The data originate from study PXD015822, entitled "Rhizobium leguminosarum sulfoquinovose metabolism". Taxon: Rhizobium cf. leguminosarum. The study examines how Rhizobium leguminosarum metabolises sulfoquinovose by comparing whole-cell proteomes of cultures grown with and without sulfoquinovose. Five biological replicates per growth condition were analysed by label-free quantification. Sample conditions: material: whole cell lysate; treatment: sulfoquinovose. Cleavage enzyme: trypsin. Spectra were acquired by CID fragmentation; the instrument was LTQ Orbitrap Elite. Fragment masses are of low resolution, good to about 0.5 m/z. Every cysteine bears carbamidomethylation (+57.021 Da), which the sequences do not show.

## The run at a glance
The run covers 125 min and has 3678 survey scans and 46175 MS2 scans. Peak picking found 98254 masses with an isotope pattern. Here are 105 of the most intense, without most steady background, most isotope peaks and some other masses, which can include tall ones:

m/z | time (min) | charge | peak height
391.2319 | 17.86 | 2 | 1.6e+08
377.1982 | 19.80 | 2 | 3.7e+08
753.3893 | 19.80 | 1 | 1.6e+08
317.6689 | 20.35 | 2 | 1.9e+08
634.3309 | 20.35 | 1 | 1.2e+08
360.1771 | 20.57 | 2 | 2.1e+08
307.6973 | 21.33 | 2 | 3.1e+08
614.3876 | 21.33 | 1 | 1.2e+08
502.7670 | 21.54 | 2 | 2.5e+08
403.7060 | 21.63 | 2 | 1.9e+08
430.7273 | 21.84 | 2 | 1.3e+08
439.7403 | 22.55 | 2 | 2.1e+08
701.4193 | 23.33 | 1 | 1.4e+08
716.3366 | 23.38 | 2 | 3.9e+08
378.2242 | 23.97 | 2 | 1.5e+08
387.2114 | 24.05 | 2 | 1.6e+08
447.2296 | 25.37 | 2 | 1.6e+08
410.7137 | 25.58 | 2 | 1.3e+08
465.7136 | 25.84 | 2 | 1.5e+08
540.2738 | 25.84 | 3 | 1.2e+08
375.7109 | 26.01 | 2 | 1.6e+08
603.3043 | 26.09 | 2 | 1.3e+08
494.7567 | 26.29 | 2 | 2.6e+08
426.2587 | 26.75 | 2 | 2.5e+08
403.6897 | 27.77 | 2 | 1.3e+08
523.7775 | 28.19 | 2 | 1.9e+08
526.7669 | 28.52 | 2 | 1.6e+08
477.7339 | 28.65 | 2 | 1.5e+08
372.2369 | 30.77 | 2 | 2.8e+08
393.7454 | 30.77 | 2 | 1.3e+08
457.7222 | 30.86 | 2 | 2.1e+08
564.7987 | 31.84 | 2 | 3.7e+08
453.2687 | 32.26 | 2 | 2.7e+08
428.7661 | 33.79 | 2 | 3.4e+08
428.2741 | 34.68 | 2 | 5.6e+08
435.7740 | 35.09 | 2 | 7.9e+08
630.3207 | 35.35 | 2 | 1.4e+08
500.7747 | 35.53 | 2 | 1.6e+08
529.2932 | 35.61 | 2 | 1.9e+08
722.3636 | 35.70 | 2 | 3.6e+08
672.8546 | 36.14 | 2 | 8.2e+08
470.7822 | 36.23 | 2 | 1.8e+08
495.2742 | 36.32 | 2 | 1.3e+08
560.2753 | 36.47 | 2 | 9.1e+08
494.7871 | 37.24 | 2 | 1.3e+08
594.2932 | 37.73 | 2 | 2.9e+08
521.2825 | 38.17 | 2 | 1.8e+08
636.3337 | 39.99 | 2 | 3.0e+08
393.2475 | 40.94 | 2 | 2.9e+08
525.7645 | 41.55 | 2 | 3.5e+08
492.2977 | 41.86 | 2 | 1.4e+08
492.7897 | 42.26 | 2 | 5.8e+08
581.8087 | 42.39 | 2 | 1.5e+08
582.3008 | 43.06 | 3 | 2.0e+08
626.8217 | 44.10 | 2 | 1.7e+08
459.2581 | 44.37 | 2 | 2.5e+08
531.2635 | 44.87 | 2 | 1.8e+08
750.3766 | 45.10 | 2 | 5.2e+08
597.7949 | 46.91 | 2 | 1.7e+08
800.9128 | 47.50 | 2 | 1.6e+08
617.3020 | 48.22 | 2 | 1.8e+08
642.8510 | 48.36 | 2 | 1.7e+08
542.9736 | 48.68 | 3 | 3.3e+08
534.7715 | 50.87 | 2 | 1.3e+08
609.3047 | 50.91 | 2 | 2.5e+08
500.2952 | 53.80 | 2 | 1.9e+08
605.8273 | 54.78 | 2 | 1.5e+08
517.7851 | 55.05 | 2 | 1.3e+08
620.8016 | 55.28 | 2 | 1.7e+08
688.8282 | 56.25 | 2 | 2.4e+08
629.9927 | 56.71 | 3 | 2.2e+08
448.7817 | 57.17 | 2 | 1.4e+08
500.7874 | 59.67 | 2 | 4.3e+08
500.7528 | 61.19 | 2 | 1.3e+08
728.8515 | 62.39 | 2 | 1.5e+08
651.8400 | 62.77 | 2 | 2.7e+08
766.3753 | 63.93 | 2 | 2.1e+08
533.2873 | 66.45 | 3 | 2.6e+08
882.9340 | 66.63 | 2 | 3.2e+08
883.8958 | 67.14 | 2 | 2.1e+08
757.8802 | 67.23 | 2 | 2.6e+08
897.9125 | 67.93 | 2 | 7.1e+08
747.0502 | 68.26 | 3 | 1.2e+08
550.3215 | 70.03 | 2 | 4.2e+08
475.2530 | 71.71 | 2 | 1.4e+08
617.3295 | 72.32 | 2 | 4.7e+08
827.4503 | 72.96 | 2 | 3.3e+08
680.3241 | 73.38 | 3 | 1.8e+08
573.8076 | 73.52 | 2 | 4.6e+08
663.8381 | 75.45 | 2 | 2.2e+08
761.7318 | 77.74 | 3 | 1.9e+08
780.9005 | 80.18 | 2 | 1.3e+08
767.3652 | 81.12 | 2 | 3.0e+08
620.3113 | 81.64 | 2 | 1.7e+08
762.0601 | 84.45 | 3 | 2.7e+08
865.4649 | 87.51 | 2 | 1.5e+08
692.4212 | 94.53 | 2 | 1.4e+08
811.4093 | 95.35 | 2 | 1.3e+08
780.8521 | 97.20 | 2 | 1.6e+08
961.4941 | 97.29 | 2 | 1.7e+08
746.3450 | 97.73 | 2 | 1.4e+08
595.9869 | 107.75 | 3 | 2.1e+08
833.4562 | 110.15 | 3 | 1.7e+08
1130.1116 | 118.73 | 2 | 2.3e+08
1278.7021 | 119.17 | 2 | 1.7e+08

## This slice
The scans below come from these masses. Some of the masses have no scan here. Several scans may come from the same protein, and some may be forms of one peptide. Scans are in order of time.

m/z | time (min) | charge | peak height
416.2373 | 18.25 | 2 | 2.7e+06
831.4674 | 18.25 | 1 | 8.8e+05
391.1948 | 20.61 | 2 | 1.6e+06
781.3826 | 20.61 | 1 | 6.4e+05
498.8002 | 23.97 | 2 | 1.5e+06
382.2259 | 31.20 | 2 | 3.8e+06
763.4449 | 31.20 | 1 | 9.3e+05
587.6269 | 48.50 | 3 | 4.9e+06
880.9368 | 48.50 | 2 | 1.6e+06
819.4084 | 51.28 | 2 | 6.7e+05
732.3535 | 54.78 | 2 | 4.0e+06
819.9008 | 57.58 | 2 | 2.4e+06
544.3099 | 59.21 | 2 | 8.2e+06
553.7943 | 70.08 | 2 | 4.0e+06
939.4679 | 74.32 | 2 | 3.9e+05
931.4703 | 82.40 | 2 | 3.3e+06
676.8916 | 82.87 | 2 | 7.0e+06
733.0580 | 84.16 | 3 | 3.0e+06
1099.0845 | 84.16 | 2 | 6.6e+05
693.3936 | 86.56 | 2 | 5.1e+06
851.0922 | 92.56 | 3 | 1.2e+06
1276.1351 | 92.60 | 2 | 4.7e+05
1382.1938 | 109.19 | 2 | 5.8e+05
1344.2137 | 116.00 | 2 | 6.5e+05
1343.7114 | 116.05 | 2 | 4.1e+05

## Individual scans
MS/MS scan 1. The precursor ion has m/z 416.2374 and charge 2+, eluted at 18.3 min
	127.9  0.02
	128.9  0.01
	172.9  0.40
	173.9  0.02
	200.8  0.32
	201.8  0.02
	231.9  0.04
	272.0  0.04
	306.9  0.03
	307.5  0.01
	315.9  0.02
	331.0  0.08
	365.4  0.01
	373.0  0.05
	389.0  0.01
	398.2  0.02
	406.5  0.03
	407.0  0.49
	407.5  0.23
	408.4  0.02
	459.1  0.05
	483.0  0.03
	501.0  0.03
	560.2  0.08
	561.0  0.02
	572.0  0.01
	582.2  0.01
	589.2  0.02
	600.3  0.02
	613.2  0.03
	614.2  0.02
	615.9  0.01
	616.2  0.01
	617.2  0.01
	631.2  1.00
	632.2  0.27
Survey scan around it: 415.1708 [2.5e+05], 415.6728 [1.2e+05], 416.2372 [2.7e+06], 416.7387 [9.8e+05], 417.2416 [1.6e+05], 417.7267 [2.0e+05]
Top candidate: TVATQVGR
Estimated probability: 99%
Could also be: none close
Fragment assignments: y2 231.9, y3 331.0, y4 459.1, y5 560.2, y6 631.2, y6^2+ 315.9, b2 200.8, b3 272.0, b4 373.0, b5 501.0, b6 600.3, y6-18 613.2, b5-18 483.0, a2 172.9, p-18^2+ 407.0, y5 iso1 561.0, y6 iso1 632.2

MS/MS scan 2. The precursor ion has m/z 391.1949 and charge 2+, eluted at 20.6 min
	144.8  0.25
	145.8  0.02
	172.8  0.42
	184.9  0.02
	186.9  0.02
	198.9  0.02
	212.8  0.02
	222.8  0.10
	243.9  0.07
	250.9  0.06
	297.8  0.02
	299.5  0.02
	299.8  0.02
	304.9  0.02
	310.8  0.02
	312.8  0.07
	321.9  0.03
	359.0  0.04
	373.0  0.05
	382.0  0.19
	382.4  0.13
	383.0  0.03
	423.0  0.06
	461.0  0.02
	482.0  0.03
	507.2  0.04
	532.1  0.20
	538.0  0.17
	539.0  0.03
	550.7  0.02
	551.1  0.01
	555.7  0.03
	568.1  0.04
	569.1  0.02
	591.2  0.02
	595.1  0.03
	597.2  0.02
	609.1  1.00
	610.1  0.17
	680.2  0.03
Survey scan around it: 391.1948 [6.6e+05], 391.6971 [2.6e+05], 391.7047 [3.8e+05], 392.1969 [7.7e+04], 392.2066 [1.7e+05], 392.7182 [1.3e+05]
Top candidate: TAADTFR
Estimated probability: 99%
Could also be: none close
Fragment assignments: y2 321.9, y3 423.0, y4 538.0, y5 609.1, y6 680.2, b2 172.8, b3 243.9, b4 359.0, y5-18 591.2, a2 144.8, p-18^2+ 382.0, y4 iso1 539.0, y5 iso1 610.1

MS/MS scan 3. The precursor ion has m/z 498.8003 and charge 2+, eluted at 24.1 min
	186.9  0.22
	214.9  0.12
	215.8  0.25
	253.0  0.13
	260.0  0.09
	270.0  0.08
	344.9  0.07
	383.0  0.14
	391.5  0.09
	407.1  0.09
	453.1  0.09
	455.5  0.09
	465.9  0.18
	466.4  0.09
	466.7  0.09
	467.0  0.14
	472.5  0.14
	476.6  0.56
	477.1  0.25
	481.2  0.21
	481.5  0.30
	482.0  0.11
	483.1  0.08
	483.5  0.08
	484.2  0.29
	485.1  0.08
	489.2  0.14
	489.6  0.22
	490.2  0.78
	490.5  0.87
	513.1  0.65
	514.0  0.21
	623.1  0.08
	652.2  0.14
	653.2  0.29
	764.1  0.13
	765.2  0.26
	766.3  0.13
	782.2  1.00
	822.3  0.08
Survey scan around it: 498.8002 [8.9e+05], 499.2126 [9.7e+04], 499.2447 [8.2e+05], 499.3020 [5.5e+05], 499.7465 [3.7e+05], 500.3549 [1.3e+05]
Top candidate: TLIRPPSGR
Estimated probability: 35%
Could also be: other 65%
Fragment assignments: y5 513.1, y7 782.2, b2 214.9, b4 484.2, b8 822.3, y6-17 652.2, a2 186.9, b7 or y7-17 765.2, p-18^2+ 490.2, p-17^2+ 490.5, b4 iso1 485.1, y5 iso1 514.0

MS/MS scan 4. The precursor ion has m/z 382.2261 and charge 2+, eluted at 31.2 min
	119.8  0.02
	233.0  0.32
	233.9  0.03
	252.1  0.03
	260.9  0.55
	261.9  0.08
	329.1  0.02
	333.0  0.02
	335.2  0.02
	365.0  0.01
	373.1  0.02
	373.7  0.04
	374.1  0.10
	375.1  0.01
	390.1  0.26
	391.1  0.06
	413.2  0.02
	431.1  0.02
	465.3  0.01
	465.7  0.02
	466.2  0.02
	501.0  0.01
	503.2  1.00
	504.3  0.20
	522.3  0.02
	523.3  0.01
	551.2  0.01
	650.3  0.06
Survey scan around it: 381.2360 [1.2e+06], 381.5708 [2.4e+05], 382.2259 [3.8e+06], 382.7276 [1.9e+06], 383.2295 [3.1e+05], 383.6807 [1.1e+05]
Top candidate: IFIGASR
Estimated probability: 99%
Could also be: none close
Fragment assignments: y3 333.0, y4 390.1, y5 503.2, y5^2+ 252.1, y6 650.3, b2 260.9, b3 374.1, b4 431.1, a2 233.0, b3 iso1 375.1, y4 iso1 391.1, y5 iso1 504.3

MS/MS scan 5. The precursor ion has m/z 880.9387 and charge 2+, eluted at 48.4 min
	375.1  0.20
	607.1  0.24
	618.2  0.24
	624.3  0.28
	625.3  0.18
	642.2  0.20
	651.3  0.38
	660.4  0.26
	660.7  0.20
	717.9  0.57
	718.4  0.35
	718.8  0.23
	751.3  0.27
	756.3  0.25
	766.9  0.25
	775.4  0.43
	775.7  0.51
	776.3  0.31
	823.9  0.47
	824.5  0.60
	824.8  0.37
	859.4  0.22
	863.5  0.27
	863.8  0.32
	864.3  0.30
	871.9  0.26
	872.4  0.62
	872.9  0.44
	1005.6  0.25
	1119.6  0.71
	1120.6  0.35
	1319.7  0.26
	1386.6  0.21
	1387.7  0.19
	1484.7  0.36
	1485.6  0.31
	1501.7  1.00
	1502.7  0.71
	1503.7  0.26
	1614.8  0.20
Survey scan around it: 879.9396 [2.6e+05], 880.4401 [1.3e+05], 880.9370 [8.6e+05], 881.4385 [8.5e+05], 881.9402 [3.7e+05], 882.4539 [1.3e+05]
Top candidate: NPDDSINKPEYLDLK
Estimated probability: 99%
Could also be: none close
Fragment assignments: y3 375.1, y5 651.3, y8 1005.6, y9 1119.6, y11 1319.7, y11^2+ 660.4, y12^2+ 717.9, y13^2+ 775.7, y14^2+ 823.9, b6 642.2, b7 756.3, b12 1386.6, b13 1501.7, b13^2+ 751.3, b14 1614.8, y7-18 859.4, b6-18 624.3, p-18^2+ 872.4, p-17^2+ 872.9, y9 iso1 1120.6, b12 iso1 1387.7, b13 iso1 1502.7

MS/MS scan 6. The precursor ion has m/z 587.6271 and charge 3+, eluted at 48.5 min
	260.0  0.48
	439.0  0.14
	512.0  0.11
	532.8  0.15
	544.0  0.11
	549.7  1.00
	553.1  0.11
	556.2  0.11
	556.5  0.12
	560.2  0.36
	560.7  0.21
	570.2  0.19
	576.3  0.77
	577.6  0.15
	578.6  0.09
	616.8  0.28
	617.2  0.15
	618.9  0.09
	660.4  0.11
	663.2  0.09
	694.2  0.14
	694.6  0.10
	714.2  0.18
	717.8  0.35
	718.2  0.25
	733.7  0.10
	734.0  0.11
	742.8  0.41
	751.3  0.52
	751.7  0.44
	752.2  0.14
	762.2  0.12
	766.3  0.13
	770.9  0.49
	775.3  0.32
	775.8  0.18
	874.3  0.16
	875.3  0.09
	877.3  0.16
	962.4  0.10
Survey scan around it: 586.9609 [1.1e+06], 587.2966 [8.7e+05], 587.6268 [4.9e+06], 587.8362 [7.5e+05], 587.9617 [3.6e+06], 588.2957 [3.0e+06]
Same neutral mass as scan 5, at another charge and at about the same time. The peaks in common include that scan's b13^2+, y11^2+, y12^2+ and y13^2+.
Top candidate: NPDDSINKPEYLDLK
Estimated probability: 99%
Could also be: none close
Fragment assignments: y2 260.0, y7 877.3, y9^2+ 560.2, y10^2+ 616.8, y11^2+ 660.4, y12^2+ 717.8, y13^2+ 775.3, y14^3+ 549.7, b10^2+ 556.2, b12^2+ 694.2, b13^2+ 751.3

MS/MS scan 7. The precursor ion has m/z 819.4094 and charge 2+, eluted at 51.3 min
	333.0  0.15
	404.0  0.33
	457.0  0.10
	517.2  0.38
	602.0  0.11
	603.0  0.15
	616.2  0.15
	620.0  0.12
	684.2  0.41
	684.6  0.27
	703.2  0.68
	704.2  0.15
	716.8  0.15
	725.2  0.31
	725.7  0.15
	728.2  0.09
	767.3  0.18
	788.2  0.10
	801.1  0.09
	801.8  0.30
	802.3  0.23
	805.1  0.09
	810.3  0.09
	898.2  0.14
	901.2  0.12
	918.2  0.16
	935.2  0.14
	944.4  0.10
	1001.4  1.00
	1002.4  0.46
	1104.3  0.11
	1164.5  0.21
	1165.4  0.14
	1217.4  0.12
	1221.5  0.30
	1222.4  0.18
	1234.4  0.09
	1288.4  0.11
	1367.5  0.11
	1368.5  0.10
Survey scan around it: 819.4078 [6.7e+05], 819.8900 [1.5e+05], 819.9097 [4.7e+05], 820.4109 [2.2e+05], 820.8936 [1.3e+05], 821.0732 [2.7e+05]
Top candidate: TSNNGYGQISVLAADK
Estimated probability: 99%
Could also be: none close
Fragment assignments: y3 333.0, y4 404.0, y5 517.2, y6 616.2, y7 703.2, y9 944.4, y10 1001.4, y11 1164.5, y12 1221.5, y14^2+ 725.2, b9 935.2, b12 1234.4, b5-17 457.0, b6-17 620.0, b8-17 805.1, b9-17 918.2, b11-17 1104.3, b12-17 1217.4, b13-17 1288.4, p-18^2+ 810.3, y7 iso1 704.2, y10 iso1 1002.4, y11 iso1 1165.4, y12 iso1 1222.4

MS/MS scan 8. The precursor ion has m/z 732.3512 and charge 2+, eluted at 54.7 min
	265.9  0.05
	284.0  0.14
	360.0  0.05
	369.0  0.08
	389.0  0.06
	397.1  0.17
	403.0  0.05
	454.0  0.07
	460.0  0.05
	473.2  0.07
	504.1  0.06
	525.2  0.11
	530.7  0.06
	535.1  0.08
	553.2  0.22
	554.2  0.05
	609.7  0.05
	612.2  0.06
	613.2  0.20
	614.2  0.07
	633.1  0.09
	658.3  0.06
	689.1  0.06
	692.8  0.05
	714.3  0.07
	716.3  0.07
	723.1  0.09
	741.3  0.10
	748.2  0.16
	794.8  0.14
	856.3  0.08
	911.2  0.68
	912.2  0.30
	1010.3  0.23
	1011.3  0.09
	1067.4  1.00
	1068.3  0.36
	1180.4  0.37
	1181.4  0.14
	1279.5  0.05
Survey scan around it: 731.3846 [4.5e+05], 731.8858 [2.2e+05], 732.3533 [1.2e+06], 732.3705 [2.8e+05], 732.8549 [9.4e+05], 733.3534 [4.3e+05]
Top candidate: SPVLGVYDEDVDR
Estimated probability: 99%
Could also be: none close
Fragment assignments: y3 389.0, y4 504.1, y5 633.1, y6 748.2, y7 911.2, y8 1010.3, y9 1067.4, y10 1180.4, y11 1279.5, b3 284.0, b4 397.1, b5 454.0, b6 553.2, b7 716.3, b3-18 265.9, b6-18 535.1, a4 369.0, a6 or y9-18^2+ 525.2, p-18^2+ 723.1, b6 iso1 554.2, y7 iso1 912.2, y8 iso1 1011.3, y9 iso1 1068.3, y10 iso1 1181.4

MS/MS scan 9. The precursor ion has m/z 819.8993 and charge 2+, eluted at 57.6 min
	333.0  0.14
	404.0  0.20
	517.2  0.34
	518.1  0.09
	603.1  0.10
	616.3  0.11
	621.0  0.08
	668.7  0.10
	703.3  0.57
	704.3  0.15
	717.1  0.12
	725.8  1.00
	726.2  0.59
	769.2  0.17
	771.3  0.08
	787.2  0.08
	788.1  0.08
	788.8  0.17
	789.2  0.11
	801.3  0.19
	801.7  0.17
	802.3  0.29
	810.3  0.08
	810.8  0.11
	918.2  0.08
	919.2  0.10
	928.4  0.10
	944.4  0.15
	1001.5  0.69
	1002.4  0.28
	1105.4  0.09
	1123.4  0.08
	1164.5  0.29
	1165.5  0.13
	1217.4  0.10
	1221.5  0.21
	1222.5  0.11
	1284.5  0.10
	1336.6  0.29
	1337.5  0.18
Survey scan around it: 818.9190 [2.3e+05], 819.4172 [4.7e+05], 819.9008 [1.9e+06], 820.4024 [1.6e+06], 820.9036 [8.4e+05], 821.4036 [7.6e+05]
Against scan 7, this peptide measures about 0.98 Da heavier. Recurring here: scan 7's y4, y5, y6, y7, y9, y10, y11 and y12.
Top candidate: TSNN[Deamidated]GYGQISVLAADK
Estimated probability: 90%
Could also be: none close
Fragment assignments: y3 333.0, y4 404.0, y5 517.2, y6 616.3, y7 703.3, y9 944.4, y10 1001.5, y11 1164.5, y12 1221.5, y13 1336.6, y13^2+ 668.7, y14^2+ 725.8, y15^2+ 769.2, b6-17 621.0, b9-18 918.2, b9-17 919.2, b11-17 1105.4, b12-18 1217.4, p-18^2+ 810.8, y5 iso1 518.1, y7 iso1 704.3, y10 iso1 1002.4, y11 iso1 1165.5, y12 iso1 1222.5, y13 iso1 1337.5

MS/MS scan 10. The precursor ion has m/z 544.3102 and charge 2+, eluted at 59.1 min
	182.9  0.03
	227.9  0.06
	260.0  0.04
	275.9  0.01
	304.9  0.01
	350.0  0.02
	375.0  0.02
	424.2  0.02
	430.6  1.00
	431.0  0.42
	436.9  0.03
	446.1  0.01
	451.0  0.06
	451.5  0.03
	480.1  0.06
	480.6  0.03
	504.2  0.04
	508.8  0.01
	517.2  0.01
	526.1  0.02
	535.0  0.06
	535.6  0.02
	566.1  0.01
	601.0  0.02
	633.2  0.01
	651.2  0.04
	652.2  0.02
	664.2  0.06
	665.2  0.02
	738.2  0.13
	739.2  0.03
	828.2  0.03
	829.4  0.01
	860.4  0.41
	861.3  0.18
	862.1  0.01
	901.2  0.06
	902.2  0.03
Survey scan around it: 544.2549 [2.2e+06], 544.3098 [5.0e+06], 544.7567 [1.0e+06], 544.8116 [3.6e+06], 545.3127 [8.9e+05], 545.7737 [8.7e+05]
Top candidate: AGVPVFAADIK
Estimated probability: 99%
Could also be: none close
Fragment assignments: y2 260.0, y3 375.0, y4 446.1, y6 664.2, y8 860.4, y8^2+ 430.6, y9^2+ 480.1, b3 227.9, b5 424.2, b9 828.2, p-18^2+ 535.0, y6 iso1 665.2, b9 iso1 829.4, y8 iso1 861.3

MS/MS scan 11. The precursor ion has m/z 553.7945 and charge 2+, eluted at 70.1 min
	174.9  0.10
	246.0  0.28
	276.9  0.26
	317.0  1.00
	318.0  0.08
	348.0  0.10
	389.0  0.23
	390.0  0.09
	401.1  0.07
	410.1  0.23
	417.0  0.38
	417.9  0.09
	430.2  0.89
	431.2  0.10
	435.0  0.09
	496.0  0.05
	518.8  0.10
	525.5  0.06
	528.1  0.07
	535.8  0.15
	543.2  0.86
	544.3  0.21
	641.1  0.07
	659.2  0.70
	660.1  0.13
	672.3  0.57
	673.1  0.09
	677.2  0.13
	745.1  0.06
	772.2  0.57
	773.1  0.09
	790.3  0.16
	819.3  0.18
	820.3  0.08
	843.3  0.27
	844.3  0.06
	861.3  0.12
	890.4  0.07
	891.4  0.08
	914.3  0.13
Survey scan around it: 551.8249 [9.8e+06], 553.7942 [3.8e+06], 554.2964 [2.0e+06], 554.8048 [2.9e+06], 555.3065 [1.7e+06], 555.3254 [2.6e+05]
Top candidate: ESAFEILAAR
Estimated probability: 50%
Could also be: ESAFELLAAR 50%
I/L variants: identical fragment masses.
Fragment assignments, assuming the first: y1 174.9, y2 246.0, y3 317.0, y4 430.2, y5 543.2, y6 672.3, y7 819.3, y7^2+ 410.1, y8 890.4, b4 435.0, b6 677.2, b7 790.3, b8 861.3, y7-18^2+ 401.1, b4-18 417.0, b6-18 659.2, b7-18 772.2, b8-18 843.3, b9-18 914.3, b4-18 iso1 417.9, y4 iso1 431.2, y5 iso1 544.3, b6-18 iso1 660.1, y6 iso1 673.1, b7-18 iso1 773.1, y7 iso1 820.3

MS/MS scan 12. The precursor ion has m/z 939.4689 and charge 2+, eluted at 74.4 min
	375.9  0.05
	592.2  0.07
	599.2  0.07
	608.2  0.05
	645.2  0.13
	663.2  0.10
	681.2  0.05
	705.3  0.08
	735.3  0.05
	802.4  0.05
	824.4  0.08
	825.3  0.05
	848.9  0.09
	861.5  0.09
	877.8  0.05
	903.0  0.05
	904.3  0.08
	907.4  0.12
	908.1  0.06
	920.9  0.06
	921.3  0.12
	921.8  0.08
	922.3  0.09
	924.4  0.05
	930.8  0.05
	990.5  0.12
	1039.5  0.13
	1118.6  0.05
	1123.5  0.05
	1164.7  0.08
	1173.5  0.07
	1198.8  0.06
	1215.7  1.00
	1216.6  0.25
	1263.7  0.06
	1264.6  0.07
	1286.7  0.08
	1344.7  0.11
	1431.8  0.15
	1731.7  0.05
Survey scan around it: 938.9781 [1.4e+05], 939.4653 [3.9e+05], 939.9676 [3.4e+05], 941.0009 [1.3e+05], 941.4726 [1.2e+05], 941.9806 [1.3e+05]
Top candidate: LM[Oxidation]DASEPQEGVINIAFK
Estimated probability: 99%
Could also be: none close
Fragment assignments: y5 592.2, y6 705.3, y8 861.5, y9 990.5, y10 1118.6, y11 1215.7, y11^2+ 608.2, y12 1344.7, y13 1431.8, b6 663.2, b11 1173.5, b12 1286.7, b16 1731.7, b6-18 645.2, y11 iso1 1216.6

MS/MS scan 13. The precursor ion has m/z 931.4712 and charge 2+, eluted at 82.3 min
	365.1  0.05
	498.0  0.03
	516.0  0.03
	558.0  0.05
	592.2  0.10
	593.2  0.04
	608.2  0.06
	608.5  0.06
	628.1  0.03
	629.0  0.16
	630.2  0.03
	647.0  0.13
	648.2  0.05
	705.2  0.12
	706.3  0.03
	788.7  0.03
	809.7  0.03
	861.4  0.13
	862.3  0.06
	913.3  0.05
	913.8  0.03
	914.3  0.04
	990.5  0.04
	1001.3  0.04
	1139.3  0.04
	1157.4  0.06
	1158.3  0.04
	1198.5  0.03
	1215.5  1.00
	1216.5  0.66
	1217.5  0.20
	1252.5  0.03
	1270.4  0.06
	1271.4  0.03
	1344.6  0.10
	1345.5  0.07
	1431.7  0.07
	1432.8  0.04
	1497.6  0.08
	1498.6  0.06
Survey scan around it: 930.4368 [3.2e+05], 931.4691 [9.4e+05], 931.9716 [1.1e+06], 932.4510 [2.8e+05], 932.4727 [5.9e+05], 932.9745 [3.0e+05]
Compared with scan 12, the neutral mass is about 16.00 Da lighter. Recurring here: that scan's y5, y6, y8, y9, y11, y11^2+, y12 and y13. Moved by the same mass: that scan's b6 to 647.0, b11 to 1157.4, b12 to 1270.4.
Top candidate: LMDASEPQEGVINIAFK
Estimated probability: 99%
Could also be: none close
Fragment assignments: y3 365.1, y5 592.2, y6 705.2, y8 861.4, y9 990.5, y11 1215.5, y11^2+ 608.2, y12 1344.6, y13 1431.7, b6 647.0, b9 1001.3, b11 1157.4, b12 1270.4, b14 1497.6, y11-17 1198.5, b6-18 629.0, b11-18 1139.3, b12-18 1252.5, y5 iso1 593.2, b6-18 iso1 630.2, b6 iso1 648.2, y6 iso1 706.3, y8 iso1 862.3, b11 iso1 1158.3, y11 iso1 1216.5, b12 iso1 1271.4, y12 iso1 1345.5, y13 iso1 1432.8, b14 iso1 1498.6

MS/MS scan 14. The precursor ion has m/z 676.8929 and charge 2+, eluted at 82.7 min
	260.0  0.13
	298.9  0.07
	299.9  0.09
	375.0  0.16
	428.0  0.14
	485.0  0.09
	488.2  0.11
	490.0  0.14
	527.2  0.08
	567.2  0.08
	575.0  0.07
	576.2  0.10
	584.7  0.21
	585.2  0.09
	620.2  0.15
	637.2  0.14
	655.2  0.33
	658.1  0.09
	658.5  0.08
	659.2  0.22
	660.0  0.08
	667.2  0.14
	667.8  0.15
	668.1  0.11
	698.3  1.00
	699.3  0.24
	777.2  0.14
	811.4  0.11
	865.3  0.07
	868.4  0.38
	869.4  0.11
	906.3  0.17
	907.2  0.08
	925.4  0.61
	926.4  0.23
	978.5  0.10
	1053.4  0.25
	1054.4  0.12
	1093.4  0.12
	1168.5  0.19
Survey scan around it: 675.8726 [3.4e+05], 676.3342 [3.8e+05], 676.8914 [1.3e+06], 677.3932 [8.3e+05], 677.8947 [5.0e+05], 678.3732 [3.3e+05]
Top candidate: IADQGGLPLLDLK
Estimated probability: 99%
Could also be: none close
Fragment assignments: y2 260.0, y3 375.0, y4 488.2, y6 698.3, y7 811.4, y8 868.4, y9 925.4, y10 1053.4, y10^2+ 527.2, y11 1168.5, y11^2+ 584.7, y12^2+ 620.2, b3 299.9, b4 428.0, b5 485.0, b7 655.2, b9 865.3, b10 978.5, b11 1093.4, b7-18 637.2, p-18^2+ 667.8, y6 iso1 699.3, y8 iso1 869.4, y9 iso1 926.4, y10 iso1 1054.4

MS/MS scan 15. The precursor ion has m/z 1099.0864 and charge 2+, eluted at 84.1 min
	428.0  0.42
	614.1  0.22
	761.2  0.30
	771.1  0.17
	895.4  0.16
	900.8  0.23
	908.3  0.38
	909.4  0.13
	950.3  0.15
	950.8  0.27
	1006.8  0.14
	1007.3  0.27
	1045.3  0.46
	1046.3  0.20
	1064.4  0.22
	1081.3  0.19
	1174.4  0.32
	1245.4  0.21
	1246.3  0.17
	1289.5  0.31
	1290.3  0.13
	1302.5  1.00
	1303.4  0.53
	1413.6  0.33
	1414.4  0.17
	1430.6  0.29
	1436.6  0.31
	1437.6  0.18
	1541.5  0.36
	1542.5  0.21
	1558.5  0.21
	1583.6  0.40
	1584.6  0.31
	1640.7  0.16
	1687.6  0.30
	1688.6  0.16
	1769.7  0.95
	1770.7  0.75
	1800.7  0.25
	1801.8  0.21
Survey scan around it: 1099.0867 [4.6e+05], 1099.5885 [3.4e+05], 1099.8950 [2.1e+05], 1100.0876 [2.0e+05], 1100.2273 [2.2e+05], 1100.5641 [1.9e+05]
Top candidate: ALLVLEQQGAEHFFGEPALK
Estimated probability: 99%
Could also be: none close
Fragment assignments: y4 428.0, y6 614.1, y7 761.2, y8 908.3, y9 1045.3, y10 1174.4, y11 1245.4, y12 1302.5, y13 1430.6, y14 1558.5, y15 1687.6, y16 1800.7, y16^2+ 900.8, y17^2+ 950.8, y18^2+ 1007.3, b8 895.4, b12 1289.5, b13 1436.6, b14 1583.6, b15 1640.7, b16 1769.7, y14-17 1541.5, y8 iso1 909.4, y9 iso1 1046.3, y11 iso1 1246.3, b12 iso1 1290.3, y12 iso1 1303.4, b13 iso1 1437.6, y14-17 iso1 1542.5, b14 iso1 1584.6, y15 iso1 1688.6, b16 iso1 1770.7, y16 iso1 1801.8

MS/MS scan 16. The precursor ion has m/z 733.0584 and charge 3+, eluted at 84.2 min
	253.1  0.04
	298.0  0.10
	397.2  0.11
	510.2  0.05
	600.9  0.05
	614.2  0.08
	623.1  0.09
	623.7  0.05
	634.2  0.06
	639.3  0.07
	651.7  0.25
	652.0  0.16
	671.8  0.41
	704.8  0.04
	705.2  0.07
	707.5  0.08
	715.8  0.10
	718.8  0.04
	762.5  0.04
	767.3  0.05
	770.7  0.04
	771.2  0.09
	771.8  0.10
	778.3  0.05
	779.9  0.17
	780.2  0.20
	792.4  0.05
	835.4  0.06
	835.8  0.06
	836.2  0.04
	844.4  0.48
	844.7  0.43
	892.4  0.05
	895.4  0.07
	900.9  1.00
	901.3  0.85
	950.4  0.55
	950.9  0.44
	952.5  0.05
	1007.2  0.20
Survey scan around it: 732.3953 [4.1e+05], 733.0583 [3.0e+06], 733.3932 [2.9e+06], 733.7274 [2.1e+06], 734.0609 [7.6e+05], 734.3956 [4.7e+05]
Same neutral mass as scan 15, in a different charge state and at about the same time. Shared peaks include that scan's b8, y16^2+, y17^2+ and y18^2+.
Top candidate: ALLVLEQQGAEHFFGEPALK
Estimated probability: 99%
Could also be: none close
Fragment assignments: y11^2+ 623.1, y12^2+ 651.7, y13^2+ 715.8, y14^2+ 780.2, y15^2+ 844.4, y16^2+ 900.9, y17^2+ 950.4, y18^2+ 1007.2, y18^3+ 671.8, b3 298.0, b4 397.2, b5 510.2, b6 639.3, b7 767.3, b8 895.4, b9 952.5, b13^2+ 718.8, b14^2+ 792.4, y15-18^2+ 835.4, y14-17^2+ or y14-18^2+ 771.2

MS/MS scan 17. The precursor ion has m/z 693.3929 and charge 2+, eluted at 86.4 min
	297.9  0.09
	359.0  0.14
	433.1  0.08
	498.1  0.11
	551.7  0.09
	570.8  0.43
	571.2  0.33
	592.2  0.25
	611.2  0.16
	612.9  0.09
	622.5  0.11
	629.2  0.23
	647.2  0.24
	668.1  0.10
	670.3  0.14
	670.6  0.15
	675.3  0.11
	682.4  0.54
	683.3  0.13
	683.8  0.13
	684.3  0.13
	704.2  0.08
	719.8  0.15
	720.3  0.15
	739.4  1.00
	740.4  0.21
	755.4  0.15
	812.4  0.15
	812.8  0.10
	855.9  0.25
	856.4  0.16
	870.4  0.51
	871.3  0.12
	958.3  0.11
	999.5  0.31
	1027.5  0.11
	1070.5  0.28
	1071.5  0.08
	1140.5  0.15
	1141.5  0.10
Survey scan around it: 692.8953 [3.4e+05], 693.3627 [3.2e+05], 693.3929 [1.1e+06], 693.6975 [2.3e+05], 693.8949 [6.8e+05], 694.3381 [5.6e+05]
Top candidate: TTIAEMGPLLLAR
Estimated probability: 99%
Could also be: none close
Fragment assignments: y6 682.4, y7 739.4, y8 870.4, y9 999.5, y10 1070.5, y11^2+ 592.2, b6 647.2, b7 704.2, b10 1027.5, b11 1140.5, b5-18 498.1, b6-18 629.2, y3 or a4 359.0, y6 iso1 683.3, y7 iso1 740.4, y8 iso1 871.3, y10 iso1 1071.5, b11 iso1 1141.5

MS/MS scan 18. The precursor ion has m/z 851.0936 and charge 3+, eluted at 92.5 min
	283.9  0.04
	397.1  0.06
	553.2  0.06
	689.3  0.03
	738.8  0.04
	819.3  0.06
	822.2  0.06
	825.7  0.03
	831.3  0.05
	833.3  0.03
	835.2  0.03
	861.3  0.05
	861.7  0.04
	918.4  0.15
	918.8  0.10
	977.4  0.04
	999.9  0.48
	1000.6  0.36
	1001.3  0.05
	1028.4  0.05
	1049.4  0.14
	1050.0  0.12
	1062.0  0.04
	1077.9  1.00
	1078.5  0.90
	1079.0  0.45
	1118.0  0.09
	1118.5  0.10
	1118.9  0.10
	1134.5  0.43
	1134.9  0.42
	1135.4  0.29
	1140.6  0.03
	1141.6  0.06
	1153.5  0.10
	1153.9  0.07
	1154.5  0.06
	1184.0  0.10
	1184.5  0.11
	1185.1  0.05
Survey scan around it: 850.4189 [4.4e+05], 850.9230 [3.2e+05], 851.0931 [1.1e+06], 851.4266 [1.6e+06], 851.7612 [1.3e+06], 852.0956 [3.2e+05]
Against scan 8, the neutral mass is about 1087.57 Da heavier. Recurring here: that scan's b3, b4 and b6.
Top candidate: SPVLGVYDEDVDRESAFELLAAR
Estimated probability: 99%
Could also be: none close
Fragment assignments: y7 819.3, y9 977.4, y12^2+ 689.3, y13^2+ 738.8, y16^2+ 918.4, y17^2+ 999.9, y18^2+ 1049.4, y19^2+ 1077.9, y20^2+ 1134.5, y21^2+ 1184.5, b3 283.9, b4 397.1, b6 553.2, b20^2+ 1118.5, b21^2+ 1153.5

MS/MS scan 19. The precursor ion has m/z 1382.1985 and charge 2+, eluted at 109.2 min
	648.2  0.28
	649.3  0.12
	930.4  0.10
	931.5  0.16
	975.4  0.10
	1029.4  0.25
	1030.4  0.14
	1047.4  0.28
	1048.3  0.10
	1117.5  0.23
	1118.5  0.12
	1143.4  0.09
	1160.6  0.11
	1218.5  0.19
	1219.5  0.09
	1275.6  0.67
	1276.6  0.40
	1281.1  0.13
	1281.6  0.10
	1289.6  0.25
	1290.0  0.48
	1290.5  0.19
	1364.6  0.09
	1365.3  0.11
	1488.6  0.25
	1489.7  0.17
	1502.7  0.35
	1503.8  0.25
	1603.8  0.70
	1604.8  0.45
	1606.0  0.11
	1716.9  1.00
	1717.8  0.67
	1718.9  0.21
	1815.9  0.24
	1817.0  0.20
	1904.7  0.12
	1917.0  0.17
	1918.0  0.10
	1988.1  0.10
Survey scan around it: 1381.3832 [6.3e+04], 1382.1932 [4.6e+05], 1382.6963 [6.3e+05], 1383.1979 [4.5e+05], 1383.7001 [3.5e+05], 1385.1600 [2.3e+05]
Top candidate: ANPAFDCATVITNLGTGEALVSTLEAK
Estimated probability: 90%
Could also be: none close
Fragment assignments: y6 648.2, y9 931.5, y11 1117.5, y12 1218.5, y13 1275.6, y15 1502.7, y16 1603.8, y17 1716.9, y18 1815.9, y19 1917.0, y20 1988.1, y25^2+ 1290.0, b10 1047.4, b11 1160.6, b14 1488.6, b9-18 930.4, b10-18 1029.4, b11-17 1143.4, y6 iso1 649.3, b10 iso1 1048.3, y11 iso1 1118.5, y12 iso1 1219.5, y13 iso1 1276.6, b14 iso1 1489.7, y15 iso1 1503.8, y16 iso1 1604.8, y17 iso1 1717.8, y18 iso1 1817.0, y19 iso1 1918.0

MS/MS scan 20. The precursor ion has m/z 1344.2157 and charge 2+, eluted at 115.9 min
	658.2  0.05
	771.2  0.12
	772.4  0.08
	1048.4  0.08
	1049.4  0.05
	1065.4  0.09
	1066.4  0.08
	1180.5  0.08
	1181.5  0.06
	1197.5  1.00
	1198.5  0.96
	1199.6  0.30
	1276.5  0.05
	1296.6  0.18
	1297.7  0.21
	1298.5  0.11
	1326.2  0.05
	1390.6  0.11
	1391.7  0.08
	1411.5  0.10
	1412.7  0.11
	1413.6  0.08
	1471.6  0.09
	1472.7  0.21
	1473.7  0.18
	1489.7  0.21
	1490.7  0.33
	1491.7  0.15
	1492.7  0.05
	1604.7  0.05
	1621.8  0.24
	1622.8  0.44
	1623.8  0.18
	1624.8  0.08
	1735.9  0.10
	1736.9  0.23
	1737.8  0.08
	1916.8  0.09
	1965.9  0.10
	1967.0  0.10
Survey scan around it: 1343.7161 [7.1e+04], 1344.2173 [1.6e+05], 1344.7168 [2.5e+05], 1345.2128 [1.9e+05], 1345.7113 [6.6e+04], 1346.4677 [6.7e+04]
Top candidate: GVGVYFVTQN[Deamidated]PLDVPETVLAQLGNR
Estimated probability: 70%
Could also be: GVGVYFVTQ[Deamidated]NPLDVPETVLAQLGNR 10%; GVGVYFVTQNPLDVPETVLAQLGNR with an M+1 precursor 5%; other 15%
A deamidated peptide is hard to tell from a heavier isotope of the unmodified one.
Fragment assignments, assuming the first: y6 658.2, y7 771.2, y11 1197.5, y12 1296.6, y13 1411.5, y15 1621.8, y16 1736.9, y18 1965.9, b10 1066.4, b12 1276.5, b14 1490.7, b18 1916.8, y11-17 1180.5, y15-17 1604.7, b10-18 1048.4, b14-18 1472.7, y11-17 iso1 1181.5, b14-18 iso1 1473.7, b14 iso1 1491.7, y16 iso1 1737.8, y18 iso1 1967.0

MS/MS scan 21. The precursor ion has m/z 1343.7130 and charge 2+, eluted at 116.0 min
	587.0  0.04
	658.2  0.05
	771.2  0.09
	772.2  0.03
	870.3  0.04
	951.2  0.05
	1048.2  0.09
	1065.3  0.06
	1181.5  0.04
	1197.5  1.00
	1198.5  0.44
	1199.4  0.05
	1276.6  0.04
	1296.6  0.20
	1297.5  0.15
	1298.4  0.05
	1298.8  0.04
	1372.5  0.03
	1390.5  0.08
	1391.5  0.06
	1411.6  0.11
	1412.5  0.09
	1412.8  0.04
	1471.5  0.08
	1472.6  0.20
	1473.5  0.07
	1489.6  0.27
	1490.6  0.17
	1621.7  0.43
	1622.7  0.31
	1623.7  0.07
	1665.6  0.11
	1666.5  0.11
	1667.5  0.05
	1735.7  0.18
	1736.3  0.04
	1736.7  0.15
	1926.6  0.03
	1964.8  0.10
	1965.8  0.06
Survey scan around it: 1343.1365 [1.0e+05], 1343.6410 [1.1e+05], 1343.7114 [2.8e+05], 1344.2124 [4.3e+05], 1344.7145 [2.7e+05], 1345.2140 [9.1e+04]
Top candidate: GVGVYFVTQNPLDVPETVLAQLGNR
Estimated probability: 90%
Could also be: none close
Fragment assignments: y5 587.0, y6 658.2, y7 771.2, y8 870.3, y11 1197.5, y12 1296.6, y13 1411.6, y15 1621.7, y16 1735.7, y18 1964.8, b9 951.2, b10 1065.3, b13 1390.5, b14 1489.6, b10-17 1048.2, b13-18 1372.5, b14-18 1471.5, b14-17 1472.6, y7 iso1 772.2, y11 iso1 1198.5, y12 iso1 1297.5, b13 iso1 1391.5, y13 iso1 1412.5, b14-17 iso1 1473.5, b14 iso1 1490.6, y15 iso1 1622.7, y18 iso1 1965.8

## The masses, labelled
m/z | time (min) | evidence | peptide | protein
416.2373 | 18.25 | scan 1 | TVATQVGR | ATP-binding protein (A0A154INI2)
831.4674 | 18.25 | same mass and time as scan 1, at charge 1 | TVATQVGR | ATP-binding protein (A0A154INI2)
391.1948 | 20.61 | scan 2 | TAADTFR | ATP-binding protein (A0A154INI2)
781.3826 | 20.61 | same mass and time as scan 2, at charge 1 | TAADTFR | ATP-binding protein (A0A154INI2)
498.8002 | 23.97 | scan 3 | TLIRPPSGR (only a guess) | ATP-binding protein (A0A154INI2), if the peptide is right
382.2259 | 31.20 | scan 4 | IFIGASR | ATP-binding protein (A0A154INI2)
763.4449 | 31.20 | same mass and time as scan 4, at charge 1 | IFIGASR | ATP-binding protein (A0A154INI2)
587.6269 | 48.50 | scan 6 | NPDDSINKPEYLDLK | ATP-binding protein (A0A154INI2)
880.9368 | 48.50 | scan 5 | NPDDSINKPEYLDLK | ATP-binding protein (A0A154INI2)
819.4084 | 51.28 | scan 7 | TSNNGYGQISVLAADK | ATP-binding protein (A0A154INI2)
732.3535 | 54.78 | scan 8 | SPVLGVYDEDVDR | ATP-binding protein (A0A154INI2)
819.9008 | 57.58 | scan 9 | TSNN[Deamidated]GYGQISVLAADK | ATP-binding protein (A0A154INI2)
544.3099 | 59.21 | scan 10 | AGVPVFAADIK | ATP-binding protein (A0A154INI2)
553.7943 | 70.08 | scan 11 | ESAFEILAAR (I or L uncertain) | ATP-binding protein (A0A154INI2)
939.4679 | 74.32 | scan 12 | LM[Oxidation]DASEPQEGVINIAFK | ATP-binding protein (A0A154INI2)
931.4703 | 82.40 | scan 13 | LMDASEPQEGVINIAFK | ATP-binding protein (A0A154INI2)
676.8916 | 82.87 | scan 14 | IADQGGLPLLDLK | ATP-binding protein (A0A154INI2)
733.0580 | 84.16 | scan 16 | ALLVLEQQGAEHFFGEPALK | ATP-binding protein (A0A154INI2)
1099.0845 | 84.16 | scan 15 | ALLVLEQQGAEHFFGEPALK | ATP-binding protein (A0A154INI2)
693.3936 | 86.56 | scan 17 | TTIAEMGPLLLAR | ATP-binding protein (A0A154INI2)
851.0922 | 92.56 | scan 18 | SPVLGVYDEDVDRESAFELLAAR | ATP-binding protein (A0A154INI2)
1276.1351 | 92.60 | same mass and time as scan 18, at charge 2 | SPVLGVYDEDVDRESAFELLAAR | ATP-binding protein (A0A154INI2)
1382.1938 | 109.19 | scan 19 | ANPAFDCATVITNLGTGEALVSTLEAK | ATP-binding protein (A0A154INI2)
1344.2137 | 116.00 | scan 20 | GVGVYFVTQN[Deamidated]PLDVPETVLAQLGNR (uncertain) | ATP-binding protein (A0A154INI2)
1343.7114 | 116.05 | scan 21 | GVGVYFVTQNPLDVPETVLAQLGNR | ATP-binding protein (A0A154INI2)

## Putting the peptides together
- Scans 1, 2, 4, 5, 6, 7, 8, 9, 10, 11, 12, 13, 14, 15, 16, 17, 18, 19, 20 and 21: 15 peptides of ATP-binding protein (A4A59_11825, A0A154INI2, Rhizobium leguminosarum). These scans cover residues 7-28, 58-68, 118-160, 194-213, 220-235, 302-326, 344-377, 410-432 and 502-509 of its 521 residues. Scan 3 may belong here too.